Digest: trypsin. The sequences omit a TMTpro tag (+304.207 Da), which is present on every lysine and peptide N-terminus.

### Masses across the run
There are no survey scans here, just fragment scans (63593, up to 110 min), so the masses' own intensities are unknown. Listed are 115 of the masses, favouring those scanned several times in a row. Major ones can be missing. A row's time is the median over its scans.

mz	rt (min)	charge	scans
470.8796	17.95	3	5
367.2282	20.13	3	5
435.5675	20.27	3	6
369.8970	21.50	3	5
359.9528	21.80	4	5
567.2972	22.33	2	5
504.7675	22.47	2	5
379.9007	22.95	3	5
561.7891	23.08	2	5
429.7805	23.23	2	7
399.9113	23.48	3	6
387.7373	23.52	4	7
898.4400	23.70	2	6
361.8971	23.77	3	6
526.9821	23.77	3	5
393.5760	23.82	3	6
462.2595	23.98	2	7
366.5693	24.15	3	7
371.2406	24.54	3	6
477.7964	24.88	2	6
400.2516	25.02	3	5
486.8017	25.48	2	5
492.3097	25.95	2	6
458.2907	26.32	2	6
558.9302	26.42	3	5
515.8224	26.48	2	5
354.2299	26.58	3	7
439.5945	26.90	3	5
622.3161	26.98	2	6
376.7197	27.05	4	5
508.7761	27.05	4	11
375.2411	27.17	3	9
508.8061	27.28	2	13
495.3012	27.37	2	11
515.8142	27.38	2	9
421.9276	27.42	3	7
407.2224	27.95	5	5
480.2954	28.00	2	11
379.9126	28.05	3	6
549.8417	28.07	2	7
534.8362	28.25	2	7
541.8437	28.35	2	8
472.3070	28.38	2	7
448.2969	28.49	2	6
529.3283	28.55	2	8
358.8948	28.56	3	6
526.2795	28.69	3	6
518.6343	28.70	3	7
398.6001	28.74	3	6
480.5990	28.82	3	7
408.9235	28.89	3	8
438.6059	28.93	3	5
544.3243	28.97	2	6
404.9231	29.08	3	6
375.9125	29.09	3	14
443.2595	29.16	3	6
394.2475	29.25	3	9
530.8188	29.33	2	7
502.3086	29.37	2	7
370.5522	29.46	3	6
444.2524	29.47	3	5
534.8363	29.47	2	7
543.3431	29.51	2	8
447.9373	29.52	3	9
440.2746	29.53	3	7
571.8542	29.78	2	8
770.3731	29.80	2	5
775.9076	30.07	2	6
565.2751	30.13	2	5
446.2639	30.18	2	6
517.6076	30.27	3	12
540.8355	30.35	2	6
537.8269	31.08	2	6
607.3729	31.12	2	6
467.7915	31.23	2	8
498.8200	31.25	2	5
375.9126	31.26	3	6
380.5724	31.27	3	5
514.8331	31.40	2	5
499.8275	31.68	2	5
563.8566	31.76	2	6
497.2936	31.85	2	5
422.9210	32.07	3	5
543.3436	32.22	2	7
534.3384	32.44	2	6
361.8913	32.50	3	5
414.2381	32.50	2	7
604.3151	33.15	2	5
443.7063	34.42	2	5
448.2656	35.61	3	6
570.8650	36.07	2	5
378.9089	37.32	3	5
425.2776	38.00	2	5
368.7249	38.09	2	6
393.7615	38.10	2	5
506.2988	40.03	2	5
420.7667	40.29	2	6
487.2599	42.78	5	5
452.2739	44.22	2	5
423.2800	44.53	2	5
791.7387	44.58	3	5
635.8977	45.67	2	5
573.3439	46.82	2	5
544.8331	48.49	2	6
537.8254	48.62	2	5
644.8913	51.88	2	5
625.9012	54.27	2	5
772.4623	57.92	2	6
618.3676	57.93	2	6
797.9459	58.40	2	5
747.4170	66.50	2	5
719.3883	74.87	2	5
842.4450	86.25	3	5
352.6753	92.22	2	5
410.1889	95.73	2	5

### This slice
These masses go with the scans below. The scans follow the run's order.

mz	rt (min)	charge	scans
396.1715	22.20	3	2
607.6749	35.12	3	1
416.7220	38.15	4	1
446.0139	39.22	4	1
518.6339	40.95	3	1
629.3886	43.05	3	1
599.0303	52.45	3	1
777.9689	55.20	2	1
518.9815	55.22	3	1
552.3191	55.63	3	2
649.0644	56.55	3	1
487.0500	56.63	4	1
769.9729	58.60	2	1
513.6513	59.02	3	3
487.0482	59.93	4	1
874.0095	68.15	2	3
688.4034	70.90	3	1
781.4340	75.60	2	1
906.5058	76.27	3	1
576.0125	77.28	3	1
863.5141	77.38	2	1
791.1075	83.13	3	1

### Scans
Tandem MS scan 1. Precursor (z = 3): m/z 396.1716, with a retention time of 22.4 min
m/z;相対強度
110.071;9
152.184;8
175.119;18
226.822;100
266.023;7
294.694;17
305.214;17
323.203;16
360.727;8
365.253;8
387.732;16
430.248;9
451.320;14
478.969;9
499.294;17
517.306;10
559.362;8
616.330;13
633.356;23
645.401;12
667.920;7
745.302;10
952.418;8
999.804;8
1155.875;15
Assignment: unidentified

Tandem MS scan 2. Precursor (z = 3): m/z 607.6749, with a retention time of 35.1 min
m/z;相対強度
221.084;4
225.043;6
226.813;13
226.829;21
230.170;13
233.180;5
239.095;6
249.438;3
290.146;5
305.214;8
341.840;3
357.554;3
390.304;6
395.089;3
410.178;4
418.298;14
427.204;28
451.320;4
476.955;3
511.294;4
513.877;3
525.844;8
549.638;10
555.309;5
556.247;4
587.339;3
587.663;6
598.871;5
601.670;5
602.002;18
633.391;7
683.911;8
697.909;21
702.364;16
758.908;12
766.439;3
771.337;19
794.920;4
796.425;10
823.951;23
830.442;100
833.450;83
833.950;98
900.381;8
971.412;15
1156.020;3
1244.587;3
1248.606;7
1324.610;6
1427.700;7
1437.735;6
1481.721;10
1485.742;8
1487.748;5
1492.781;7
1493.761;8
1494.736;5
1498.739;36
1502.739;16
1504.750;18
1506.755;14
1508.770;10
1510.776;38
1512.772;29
Assignment: LKAETNEHDR - 0.99
Fragment annotation: y2 at 290.146, tag ion at 305.214, a1 at 390.304, y3-NH3 at 410.178, b1 at 418.298, y3 at 427.204, b4^2 at 525.844, y4 at 556.247, p-H2O^3 at 601.670, p-NH3^3 at 602.002, b6^2 at 633.391, b7^2 at 697.909, y9^2 at 702.364, b8^2 at 766.439, y6 at 771.337, b9^2 at 823.951, y7 at 900.381, y8 at 971.412

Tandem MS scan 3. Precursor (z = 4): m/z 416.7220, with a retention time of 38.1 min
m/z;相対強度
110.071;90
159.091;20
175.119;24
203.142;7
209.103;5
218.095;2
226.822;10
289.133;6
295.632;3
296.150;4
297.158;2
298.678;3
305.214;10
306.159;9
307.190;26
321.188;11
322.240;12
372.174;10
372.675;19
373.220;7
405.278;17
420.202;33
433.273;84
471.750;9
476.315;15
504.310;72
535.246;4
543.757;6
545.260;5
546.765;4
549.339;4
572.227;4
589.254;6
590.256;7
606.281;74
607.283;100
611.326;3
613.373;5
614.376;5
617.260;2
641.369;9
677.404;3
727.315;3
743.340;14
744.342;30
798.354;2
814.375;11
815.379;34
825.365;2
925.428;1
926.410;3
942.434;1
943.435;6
Assignment: no peptide assigned
Seems to contain ions of: QAHWNMR/3 at m/z 416.22, with y1 at 175.119, y2 at 306.159, y3 at 420.202, b2 at 504.310, y4 at 606.281, b3 at 641.369, y5 at 743.340, y6 at 814.375

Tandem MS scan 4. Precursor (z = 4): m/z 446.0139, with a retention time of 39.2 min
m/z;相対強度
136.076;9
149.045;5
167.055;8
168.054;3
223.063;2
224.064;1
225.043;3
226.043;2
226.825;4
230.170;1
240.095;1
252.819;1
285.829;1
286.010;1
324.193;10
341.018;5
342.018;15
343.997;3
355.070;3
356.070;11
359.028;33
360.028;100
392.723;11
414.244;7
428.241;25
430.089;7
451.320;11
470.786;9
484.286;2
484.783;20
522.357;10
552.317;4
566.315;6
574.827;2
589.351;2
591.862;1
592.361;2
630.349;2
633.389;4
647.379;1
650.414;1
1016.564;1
Assignment: RADHALYQAK - 0.99
Fragment annotation: immonium Y at 136.076, b5^3 at 285.829, b3^2 at 324.193, b4^2 at 392.723, b5^2 at 428.241, y1 at 451.320, b6^2 at 484.783, y2 at 522.357, b7^2 at 566.315, b8^2 at 630.349, y3-NH3 at 633.389, b3 at 647.379, y3 at 650.414

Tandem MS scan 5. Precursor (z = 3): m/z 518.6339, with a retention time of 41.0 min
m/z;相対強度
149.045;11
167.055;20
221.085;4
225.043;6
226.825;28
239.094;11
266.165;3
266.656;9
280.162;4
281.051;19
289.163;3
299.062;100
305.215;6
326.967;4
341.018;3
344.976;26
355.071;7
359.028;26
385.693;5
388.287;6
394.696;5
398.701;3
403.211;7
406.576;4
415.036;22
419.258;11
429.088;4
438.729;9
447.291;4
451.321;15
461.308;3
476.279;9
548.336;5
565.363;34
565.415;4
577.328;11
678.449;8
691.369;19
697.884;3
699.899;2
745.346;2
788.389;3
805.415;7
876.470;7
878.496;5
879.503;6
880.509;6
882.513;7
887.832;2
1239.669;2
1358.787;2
Assignment: NGTNNALNK - 0.99
Fragment annotation: tag ion at 305.215, b1 at 419.258, y1 at 451.321, b2 at 476.279, y2-NH3 at 548.336, y2 at 565.363, b3 at 577.328, y3 at 678.449, b4 at 691.369, b5-NH3 at 788.389, b5 at 805.415

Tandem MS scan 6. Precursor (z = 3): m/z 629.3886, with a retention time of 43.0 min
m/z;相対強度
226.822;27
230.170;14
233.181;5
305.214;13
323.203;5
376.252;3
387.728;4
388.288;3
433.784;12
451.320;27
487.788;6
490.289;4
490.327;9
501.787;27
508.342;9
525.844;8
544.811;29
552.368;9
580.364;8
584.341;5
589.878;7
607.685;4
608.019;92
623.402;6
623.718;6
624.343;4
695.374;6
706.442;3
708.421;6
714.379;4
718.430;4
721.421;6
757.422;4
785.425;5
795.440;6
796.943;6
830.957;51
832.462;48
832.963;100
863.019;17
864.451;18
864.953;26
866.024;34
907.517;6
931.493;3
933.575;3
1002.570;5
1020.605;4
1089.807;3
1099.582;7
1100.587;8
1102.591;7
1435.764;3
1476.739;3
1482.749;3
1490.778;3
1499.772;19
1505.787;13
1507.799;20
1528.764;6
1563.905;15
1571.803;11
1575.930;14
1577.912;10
Assignment: KEIAQQEK - 0.90
Fragment annotation: tag ion at 305.214, b2^2 at 433.784, y1 at 451.320, b3^2 at 490.327, b4^2 at 525.844, y2 at 580.364, b5^2 at 589.878, p-NH3^3 at 623.718, y3 at 708.421, b7^2 at 718.430, y5 at 907.517, y6 at 1020.605

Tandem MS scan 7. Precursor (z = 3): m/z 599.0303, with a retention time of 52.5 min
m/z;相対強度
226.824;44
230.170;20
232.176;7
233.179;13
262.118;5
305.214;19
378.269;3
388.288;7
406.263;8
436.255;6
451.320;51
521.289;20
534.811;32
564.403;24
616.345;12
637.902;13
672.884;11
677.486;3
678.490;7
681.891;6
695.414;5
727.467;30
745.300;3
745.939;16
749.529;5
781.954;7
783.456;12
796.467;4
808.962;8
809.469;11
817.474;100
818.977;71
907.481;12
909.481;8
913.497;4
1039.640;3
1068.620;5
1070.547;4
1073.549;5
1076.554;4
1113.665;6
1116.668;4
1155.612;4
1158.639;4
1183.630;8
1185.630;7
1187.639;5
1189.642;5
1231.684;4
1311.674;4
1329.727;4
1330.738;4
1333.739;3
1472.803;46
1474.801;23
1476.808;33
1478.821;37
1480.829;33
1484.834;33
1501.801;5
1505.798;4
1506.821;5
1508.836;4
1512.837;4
Assignment: TDKDYLK - 0.99
Fragment annotation: tag ion at 305.214, a1 at 378.269, b1 at 406.263, y1 at 451.320, b2 at 521.289, b4^2 at 534.811, y2 at 564.403, b5^2 at 616.345, y5^2 at 637.902, b6^2 at 672.884, y6^2 at 695.414, y3 at 727.467, b4 at 1068.620, b5 at 1231.684

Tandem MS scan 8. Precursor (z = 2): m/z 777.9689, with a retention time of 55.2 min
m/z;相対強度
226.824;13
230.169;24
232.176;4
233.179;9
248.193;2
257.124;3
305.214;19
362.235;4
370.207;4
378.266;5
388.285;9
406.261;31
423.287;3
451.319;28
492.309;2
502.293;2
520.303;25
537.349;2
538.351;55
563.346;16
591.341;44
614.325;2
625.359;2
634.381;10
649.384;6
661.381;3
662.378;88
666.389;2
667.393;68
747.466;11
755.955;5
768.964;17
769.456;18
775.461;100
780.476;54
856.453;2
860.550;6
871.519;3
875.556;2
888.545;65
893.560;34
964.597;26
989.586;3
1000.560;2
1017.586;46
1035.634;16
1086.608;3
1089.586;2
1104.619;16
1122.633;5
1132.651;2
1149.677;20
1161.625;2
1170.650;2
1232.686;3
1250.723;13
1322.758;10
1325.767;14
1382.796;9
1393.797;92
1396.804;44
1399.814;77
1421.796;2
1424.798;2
Assignment: TNAALIESK - 0.99
Fragment annotation: internal NAA at 257.124, tag ion at 305.214, internal NAAL at 370.207, a1 at 378.266, b1 at 406.261, y1 at 451.319, a2 at 492.309, b2-H2O at 502.293, b2 at 520.303, y2 at 538.351, a3 at 563.346, b3 at 591.341, a4 at 634.381, y3-H2O at 649.384, b4 at 662.378, y3 at 667.393, a5 at 747.466, p-H2O^2 at 768.964, p-NH3^2 at 769.456, b5 at 775.461, y4 at 780.476, a6 at 860.550, b6-NH3 at 871.519, y5-H2O at 875.556, b6 at 888.545, y5 at 893.560, y6 at 964.597, a7 at 989.586, b7-NH3 at 1000.560, b7 at 1017.586, y7 at 1035.634, b8-H2O at 1086.608, b8 at 1104.619, y8-NH3 at 1132.651, y8 at 1149.677

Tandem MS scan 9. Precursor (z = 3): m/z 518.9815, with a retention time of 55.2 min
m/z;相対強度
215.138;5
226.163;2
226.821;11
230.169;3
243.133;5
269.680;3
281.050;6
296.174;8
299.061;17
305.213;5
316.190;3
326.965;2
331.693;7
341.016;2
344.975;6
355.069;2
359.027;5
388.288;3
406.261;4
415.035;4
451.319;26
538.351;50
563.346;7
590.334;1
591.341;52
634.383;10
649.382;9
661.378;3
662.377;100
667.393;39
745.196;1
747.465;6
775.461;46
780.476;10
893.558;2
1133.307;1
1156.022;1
Same neutral mass as scan 8, at another charge and at about the same time. The peaks in common include that scan's b3, b4, b5, y1, y2, y3, y4 and y5.
Assignment: TNAALIESK - 0.99
Fragment annotation: internal IE-CO at 215.138, y1^2 at 226.163, internal IE at 243.133, y2^2 at 269.680, tag ion at 305.213, b1 at 406.261, y1 at 451.319, y2 at 538.351, a3 at 563.346, b3 at 591.341, a4 at 634.383, y3-H2O at 649.382, b4 at 662.377, y3 at 667.393, a5 at 747.465, b5 at 775.461, y4 at 780.476, y5 at 893.558

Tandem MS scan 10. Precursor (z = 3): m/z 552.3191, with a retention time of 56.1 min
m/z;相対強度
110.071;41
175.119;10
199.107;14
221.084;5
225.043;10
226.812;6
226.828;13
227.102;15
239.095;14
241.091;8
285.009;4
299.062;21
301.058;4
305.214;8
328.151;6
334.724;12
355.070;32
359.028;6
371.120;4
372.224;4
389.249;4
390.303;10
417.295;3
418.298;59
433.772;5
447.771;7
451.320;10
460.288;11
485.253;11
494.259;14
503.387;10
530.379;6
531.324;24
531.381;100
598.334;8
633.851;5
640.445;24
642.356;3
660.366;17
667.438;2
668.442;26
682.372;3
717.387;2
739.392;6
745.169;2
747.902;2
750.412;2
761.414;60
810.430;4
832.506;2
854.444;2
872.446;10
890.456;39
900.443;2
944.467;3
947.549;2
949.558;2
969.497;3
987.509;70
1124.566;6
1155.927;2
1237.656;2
Assignment: LLHPETEAALTR - 0.99
Fragment annotation: immonium H at 110.071, y1 at 175.119, internal PE-CO at 199.107, internal PE at 227.102, tag ion at 305.214, internal PET at 328.151, b3^2 at 334.724, y3-NH3 at 372.224, y3 at 389.249, a1 at 390.303, b1 at 418.298, b5^2 at 447.771, y4 at 460.288, y9-H2O^2 at 485.253, y9^2 at 494.259, a2 at 503.387, y5 at 531.324, b2 at 531.381, b8^2 at 598.334, b9^2 at 633.851, a3 at 640.445, y6-H2O at 642.356, y6 at 660.366, b3 at 668.442, y7 at 761.414, y8-H2O at 872.446, y8 at 890.456, y9-H2O at 969.497, y9 at 987.509, y10 at 1124.566, y11 at 1237.656

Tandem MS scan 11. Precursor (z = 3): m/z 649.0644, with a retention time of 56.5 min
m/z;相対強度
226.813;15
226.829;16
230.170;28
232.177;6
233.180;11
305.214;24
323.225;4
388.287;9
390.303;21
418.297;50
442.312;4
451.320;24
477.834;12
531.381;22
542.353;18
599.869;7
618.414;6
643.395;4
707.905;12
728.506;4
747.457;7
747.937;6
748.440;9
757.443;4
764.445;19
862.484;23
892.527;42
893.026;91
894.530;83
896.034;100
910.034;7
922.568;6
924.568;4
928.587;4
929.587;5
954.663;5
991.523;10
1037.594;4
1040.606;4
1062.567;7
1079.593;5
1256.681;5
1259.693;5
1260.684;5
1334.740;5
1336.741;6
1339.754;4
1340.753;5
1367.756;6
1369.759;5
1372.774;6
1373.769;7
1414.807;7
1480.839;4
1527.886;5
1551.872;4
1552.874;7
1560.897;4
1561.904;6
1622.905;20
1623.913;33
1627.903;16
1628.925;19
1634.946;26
Assignment: ILSEDEAKK - 0.99
Fragment annotation: tag ion at 305.214, a1 at 390.303, b1 at 418.297, y2^2 at 442.312, y1 at 451.320, y3^2 at 477.834, b2 at 531.381, y4^2 at 542.353, y5^2 at 599.869, b3 at 618.414, p-NH3^3 at 643.395, y7^2 at 707.905, b4 at 747.457, b8^2 at 747.937, b8^2 13C at 748.440, y8^2 at 764.445, b5 at 862.484, y3 at 954.663, b6 at 991.523, b7 at 1062.567, y7 at 1414.807, y8 at 1527.886

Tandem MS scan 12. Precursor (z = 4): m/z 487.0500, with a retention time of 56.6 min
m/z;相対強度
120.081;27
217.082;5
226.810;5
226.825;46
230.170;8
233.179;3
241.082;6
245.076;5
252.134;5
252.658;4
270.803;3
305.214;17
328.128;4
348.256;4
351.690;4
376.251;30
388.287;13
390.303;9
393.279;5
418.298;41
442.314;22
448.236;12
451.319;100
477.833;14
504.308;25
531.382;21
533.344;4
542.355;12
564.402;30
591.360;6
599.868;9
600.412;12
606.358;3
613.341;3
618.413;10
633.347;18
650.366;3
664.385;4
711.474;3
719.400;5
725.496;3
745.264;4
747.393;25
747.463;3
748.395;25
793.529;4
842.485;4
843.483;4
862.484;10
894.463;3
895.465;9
The same neutral mass as scan 11, in a different charge state and at about the same time. Recurring here: that scan's b3, b4, b5, y1, y2^2, y3^2, y4^2 and y5^2.
Assignment: ILSEDEAKK - 0.99
Fragment annotation: internal SE at 217.082, internal ED at 245.076, tag ion at 305.214, a1 at 390.303, b1 at 418.298, y2^2 at 442.314, y1 at 451.319, y3^2 at 477.833, b2 at 531.382, y4-H2O^2 at 533.344, y4^2 at 542.355, y5-NH3^2 at 591.360, y5^2 at 599.868, b3 at 618.413, y6^2 at 664.385, b4 at 747.463, b5 at 862.484

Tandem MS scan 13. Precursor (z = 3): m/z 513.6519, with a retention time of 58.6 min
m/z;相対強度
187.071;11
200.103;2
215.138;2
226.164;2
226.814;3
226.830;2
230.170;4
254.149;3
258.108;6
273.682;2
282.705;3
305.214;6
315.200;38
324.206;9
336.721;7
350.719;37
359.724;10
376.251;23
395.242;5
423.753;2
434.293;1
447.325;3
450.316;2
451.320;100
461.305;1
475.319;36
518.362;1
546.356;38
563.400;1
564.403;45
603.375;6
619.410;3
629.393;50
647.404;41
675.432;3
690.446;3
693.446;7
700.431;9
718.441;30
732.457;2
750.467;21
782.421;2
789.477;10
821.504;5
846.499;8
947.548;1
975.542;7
Assignment: AVATAAGELK - 0.99
Fragment annotation: internal GE at 187.071, internal AAG at 200.103, y1^2 at 226.164, internal AGE at 258.108, y2^2 at 282.705, tag ion at 305.214, b1 at 376.251, y1-NH3 at 434.293, a2 at 447.325, y1 at 451.320, b2 at 475.319, a3 at 518.362, b3 at 546.356, y2 at 564.403, a4 at 619.410, b4-H2O at 629.393, b4 at 647.404, y3-H2O at 675.432, a5 at 690.446, y3 at 693.446, b5-H2O at 700.431, b5 at 718.441, y4-H2O at 732.457, y4 at 750.467, b6 at 789.477, y5 at 821.504, b7 at 846.499, a8 at 947.548, b8 at 975.542

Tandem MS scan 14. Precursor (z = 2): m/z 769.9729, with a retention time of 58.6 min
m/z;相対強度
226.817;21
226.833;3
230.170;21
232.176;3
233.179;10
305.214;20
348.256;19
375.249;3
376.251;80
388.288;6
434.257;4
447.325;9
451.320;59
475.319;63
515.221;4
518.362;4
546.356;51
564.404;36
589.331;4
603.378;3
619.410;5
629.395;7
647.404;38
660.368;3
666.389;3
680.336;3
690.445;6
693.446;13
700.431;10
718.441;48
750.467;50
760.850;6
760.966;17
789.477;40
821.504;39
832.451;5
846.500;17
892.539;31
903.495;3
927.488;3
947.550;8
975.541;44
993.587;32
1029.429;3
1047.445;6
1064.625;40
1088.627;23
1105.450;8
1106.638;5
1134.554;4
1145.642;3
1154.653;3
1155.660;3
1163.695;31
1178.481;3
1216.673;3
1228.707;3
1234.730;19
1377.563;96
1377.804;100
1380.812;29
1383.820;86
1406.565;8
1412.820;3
Same neutral mass as scan 13, at another charge and at about the same time. The peaks in common include that scan's b6, b7, b8, y1, y2, y3, y4 and y5.
Assignment: AVATAAGELK - 0.99
Fragment annotation: tag ion at 305.214, a1 at 348.256, b1 at 376.251, a2 at 447.325, y1 at 451.320, b2 at 475.319, a3 at 518.362, b3 at 546.356, y2 at 564.404, a4 at 619.410, b4-H2O at 629.395, b4 at 647.404, a5 at 690.445, y3 at 693.446, b5-H2O at 700.431, b5 at 718.441, y4 at 750.467, p-H2O^2 at 760.966, b6 at 789.477, y5 at 821.504, b7 at 846.500, y6 at 892.539, a8 at 947.550, b8 at 975.541, y7 at 993.587, y8 at 1064.625, b9 at 1088.627, y9 at 1163.695

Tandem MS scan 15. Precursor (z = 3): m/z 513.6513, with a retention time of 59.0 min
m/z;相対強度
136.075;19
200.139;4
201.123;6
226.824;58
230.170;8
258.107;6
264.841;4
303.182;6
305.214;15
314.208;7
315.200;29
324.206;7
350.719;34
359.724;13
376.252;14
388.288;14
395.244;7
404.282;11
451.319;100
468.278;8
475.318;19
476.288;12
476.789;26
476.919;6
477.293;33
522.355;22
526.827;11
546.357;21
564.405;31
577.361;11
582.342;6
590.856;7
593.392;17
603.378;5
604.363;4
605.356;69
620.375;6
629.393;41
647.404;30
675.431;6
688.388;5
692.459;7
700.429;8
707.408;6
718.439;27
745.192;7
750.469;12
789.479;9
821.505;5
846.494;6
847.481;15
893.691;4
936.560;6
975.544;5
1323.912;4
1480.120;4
Same neutral mass as scan 14, in a different charge state and at about the same time. Shared peaks include scan 14's b5, b6, b7, b8, y1, y2, y4 and y5.
Assignment: AVATAAGELK - 0.99
Fragment annotation: internal AGE at 258.107, tag ion at 305.214, b1 at 376.252, y1 at 451.319, b2 at 475.318, b3 at 546.357, y2 at 564.405, y9^2 at 582.342, b4-H2O at 629.393, b4 at 647.404, y3-H2O at 675.431, b5-H2O at 700.429, b5 at 718.439, y4 at 750.469, b6 at 789.479, y5 at 821.505, b7 at 846.494, b8 at 975.544

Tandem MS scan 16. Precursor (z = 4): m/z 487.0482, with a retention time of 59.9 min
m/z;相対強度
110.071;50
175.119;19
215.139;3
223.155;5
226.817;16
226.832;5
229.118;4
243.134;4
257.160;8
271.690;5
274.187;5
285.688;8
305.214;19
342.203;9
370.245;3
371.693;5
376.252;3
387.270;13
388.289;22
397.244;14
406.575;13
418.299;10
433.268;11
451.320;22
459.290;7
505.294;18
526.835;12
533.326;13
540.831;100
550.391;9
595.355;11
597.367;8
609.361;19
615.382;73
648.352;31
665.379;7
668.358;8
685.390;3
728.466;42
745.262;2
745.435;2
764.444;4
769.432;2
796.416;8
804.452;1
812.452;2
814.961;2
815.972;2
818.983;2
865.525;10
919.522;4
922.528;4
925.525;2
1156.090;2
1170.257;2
Assignment: IN(deam)DKHIEVIVR - 0.99
Fragment annotation: immonium H at 110.071, y1 at 175.119, internal IE-CO at 215.139, internal EV at 229.118, internal IE at 243.134, y2-NH3 at 257.160, y2 at 274.187, tag ion at 305.214, internal IEV at 342.203, y3-NH3 at 370.245, y3 at 387.270, b5^3 at 406.575, b1 at 418.299, y7^2 at 433.268, b2 at 533.326, b4^2 at 540.831, y5-H2O at 597.367, b5^2 at 609.361, y5 at 615.382, b3 at 648.352, internal DKH at 685.390, y6 at 728.466, y10^2 at 764.444, y7 at 865.525

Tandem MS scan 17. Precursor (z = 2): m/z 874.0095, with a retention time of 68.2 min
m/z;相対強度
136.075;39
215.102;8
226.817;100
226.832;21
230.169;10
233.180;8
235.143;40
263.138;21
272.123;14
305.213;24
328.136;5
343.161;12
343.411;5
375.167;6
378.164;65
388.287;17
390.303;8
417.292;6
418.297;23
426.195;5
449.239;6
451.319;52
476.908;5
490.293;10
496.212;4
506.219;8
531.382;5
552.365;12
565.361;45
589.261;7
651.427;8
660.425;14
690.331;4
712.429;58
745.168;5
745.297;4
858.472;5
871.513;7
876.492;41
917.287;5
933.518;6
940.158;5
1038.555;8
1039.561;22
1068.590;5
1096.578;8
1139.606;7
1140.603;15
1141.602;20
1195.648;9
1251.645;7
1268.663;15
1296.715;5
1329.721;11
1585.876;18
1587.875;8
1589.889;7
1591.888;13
Assignment: ILESEGYVTK - 0.99
Fragment annotation: immonium Y at 136.075, tag ion at 305.213, a1 at 390.303, b1 at 418.297, y1 at 451.319, b2 at 531.382, y2 at 552.365, y3 at 651.427, b3 at 660.425, y5 at 871.513, b5 at 876.492, b6 at 933.518, a7 at 1068.590, b7 at 1096.578, b8 at 1195.648, y9 at 1329.721

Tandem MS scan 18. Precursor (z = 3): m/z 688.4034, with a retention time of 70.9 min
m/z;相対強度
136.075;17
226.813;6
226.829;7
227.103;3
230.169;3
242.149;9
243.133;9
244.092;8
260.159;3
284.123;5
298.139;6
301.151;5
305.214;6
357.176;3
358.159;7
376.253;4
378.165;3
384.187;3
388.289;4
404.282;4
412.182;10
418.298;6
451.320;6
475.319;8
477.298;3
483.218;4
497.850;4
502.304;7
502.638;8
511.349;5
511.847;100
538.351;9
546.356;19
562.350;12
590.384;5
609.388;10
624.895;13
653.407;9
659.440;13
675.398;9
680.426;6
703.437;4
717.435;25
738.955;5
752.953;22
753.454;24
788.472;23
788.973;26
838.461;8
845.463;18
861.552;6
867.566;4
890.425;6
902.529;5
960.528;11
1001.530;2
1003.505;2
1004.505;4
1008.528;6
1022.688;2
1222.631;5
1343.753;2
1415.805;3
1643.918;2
Assignment: ATLKPEGQAALDQL - 0.99
Fragment annotation: y2-H2O at 242.149, y2-NH3 at 243.133, y2 at 260.159, internal PEG at 284.123, tag ion at 305.214, y3-H2O at 357.176, y3-NH3 at 358.159, b1 at 376.253, internal PEGQ at 412.182, b2 at 477.298, internal PEGQA at 483.218, b4^2 at 511.847, b3 at 590.384, b6^2 at 624.895, b7^2 at 653.407, b8^2 at 717.435, b9^2 at 752.953, b9^2 13C at 753.454, b10^2 at 788.472, b10^2 13C at 788.973, b12^2 at 902.529, b4 at 1022.688

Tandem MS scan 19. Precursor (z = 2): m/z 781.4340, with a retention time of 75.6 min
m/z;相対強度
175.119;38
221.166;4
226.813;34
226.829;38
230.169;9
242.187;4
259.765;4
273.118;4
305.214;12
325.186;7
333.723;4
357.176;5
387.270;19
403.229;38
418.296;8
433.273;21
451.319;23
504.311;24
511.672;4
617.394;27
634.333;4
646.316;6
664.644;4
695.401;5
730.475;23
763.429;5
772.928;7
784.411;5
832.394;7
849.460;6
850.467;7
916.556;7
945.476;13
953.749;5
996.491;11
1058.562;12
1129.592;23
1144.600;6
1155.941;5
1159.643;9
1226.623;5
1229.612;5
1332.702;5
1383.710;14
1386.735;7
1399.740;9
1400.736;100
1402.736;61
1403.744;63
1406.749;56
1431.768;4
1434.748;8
Assignment: QAILWQDLDR - 0.99
Fragment annotation: y1 at 175.119, y2-NH3 at 273.118, tag ion at 305.214, internal QDL at 357.176, y3 at 403.229, b1 at 433.273, b2 at 504.311, b3 at 617.394, y5 at 646.316, b4 at 730.475, p-NH3^2 at 772.928, y6 at 832.394, b5 at 916.556, y7 at 945.476, y8 at 1058.562, y9 at 1129.592, b7 at 1159.643

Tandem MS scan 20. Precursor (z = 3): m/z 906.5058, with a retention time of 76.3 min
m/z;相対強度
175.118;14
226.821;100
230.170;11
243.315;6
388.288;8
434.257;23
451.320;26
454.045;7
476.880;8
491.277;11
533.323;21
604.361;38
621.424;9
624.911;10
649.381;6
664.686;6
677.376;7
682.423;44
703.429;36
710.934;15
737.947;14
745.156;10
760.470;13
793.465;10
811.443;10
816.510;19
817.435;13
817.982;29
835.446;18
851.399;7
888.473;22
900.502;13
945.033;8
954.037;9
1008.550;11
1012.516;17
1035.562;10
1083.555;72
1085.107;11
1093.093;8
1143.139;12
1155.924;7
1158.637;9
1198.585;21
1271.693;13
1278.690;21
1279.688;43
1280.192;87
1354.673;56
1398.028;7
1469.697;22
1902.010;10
Assignment: EVAVIKDGVDAGGSYVFVQR - 0.99
Fragment annotation: y1 at 175.118, b1 at 434.257, b2 at 533.323, b3 at 604.361, b6^2 at 624.911, b7^2 at 682.423, b4 at 703.429, b8^2 at 710.934, b9^2 at 760.470, y6 at 811.443, b5 at 816.510, b10^2 at 817.982, p-H2O^3 at 900.502, b14-H2O^2 at 945.033, b14^2 at 954.037, y9 at 1012.516, b15^2 at 1035.562, y10 at 1083.555, b16^2 at 1085.107, y18^2 at 1093.093, b17^2 at 1158.637, y11 at 1198.585, y13 at 1354.673, y14 at 1469.697, y15 at 1902.010

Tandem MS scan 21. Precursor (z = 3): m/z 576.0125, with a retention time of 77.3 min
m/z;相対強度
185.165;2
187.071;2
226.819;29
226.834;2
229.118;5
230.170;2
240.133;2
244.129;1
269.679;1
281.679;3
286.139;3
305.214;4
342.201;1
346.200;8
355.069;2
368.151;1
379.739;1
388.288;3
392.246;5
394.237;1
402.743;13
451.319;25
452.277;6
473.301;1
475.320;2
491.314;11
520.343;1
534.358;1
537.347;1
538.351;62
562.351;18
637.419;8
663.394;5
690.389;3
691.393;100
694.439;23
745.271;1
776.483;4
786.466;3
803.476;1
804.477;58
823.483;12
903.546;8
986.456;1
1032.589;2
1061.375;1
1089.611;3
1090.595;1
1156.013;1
Assignment: SVAELVEGVSK - 0.99
Fragment annotation: internal EG at 187.071, internal VE at 229.118, internal GVS at 244.129, y2^2 at 269.679, internal VEG at 286.139, tag ion at 305.214, internal ELV at 342.201, b1 at 392.246, y1 at 451.319, b2-H2O at 473.301, b2 at 491.314, y2-H2O at 520.343, a3 at 534.358, y2 at 538.351, b3 at 562.351, y3 at 637.419, a4 at 663.394, b4 at 691.393, y4 at 694.439, a5 at 776.483, b5-H2O at 786.466, b5 at 804.477, y5 at 823.483, b6 at 903.546, b7 at 1032.589, b8 at 1089.611

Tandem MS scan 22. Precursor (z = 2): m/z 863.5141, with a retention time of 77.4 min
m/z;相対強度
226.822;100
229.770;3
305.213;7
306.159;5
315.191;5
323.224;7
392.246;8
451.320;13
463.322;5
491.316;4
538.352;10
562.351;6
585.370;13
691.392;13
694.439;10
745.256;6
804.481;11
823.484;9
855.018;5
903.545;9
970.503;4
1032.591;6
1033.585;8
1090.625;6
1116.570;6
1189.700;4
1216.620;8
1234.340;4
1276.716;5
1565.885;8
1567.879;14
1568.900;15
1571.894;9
Same neutral mass as scan 21, at another charge and at about the same time. Shared peaks include scan 21's b4, b5, b6, b7, y1, y2, y4 and y5.
Assignment: SVAELVEGVSK - 0.99
Fragment annotation: tag ion at 305.213, b1 at 392.246, y1 at 451.320, a2 at 463.322, b2 at 491.316, y2 at 538.352, b3 at 562.351, b4 at 691.392, y4 at 694.439, b5 at 804.481, y5 at 823.484, b6 at 903.545, b7 at 1032.591

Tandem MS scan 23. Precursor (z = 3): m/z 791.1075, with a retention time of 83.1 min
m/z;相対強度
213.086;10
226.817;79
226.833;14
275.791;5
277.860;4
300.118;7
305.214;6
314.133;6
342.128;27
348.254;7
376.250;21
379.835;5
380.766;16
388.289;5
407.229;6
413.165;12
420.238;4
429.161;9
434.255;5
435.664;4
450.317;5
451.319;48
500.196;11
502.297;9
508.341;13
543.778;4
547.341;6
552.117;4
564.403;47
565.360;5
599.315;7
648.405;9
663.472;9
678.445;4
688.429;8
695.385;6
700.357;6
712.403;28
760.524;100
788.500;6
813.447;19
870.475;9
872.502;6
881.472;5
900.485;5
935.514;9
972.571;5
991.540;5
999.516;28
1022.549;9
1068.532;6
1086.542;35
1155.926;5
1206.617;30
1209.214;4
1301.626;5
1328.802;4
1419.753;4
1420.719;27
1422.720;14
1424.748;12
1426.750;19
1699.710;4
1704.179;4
Assignment: M(ox)FITGESPDEALPVLK - 0.99
Fragment annotation: internal PD at 213.086, internal SPD at 300.118, tag ion at 305.214, internal ESP at 314.133, internal PDE at 342.128, y4^2 at 380.766, internal PDEA at 413.165, internal ESPD at 429.161, y1 at 451.319, y2 at 564.403, b2 at 599.315, b3-CH4SO at 648.405, y3 at 663.472, b3 at 712.403, y4 at 760.524, b4 at 813.447, b5 at 870.475, b6-CH4SO at 935.514, b6 at 999.516, b7-CH4SO at 1022.549, b7-H2O at 1068.532, b7 at 1086.542

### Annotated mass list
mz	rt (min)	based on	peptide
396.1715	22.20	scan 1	unassigned
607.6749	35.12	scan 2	LKAETNEHDR
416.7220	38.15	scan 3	unassigned
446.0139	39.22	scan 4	RADHALYQAK
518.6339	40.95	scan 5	NGTNNALNK
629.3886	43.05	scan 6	KEIAQQEK
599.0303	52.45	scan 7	TDKDYLK
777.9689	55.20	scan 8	TNAALIESK
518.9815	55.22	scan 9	TNAALIESK
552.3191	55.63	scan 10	LLHPETEAALTR
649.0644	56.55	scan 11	ILSEDEAKK
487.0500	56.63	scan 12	ILSEDEAKK
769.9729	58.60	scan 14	AVATAAGELK
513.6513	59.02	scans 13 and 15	AVATAAGELK
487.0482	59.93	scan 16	IN(deam)DKHIEVIVR
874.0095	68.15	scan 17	ILESEGYVTK
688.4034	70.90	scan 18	ATLKPEGQAALDQL
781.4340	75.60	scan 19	QAILWQDLDR
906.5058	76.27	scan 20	EVAVIKDGVDAGGSYVFVQR
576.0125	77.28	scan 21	SVAELVEGVSK
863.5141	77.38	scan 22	SVAELVEGVSK
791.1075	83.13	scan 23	M(ox)FITGESPDEALPVLK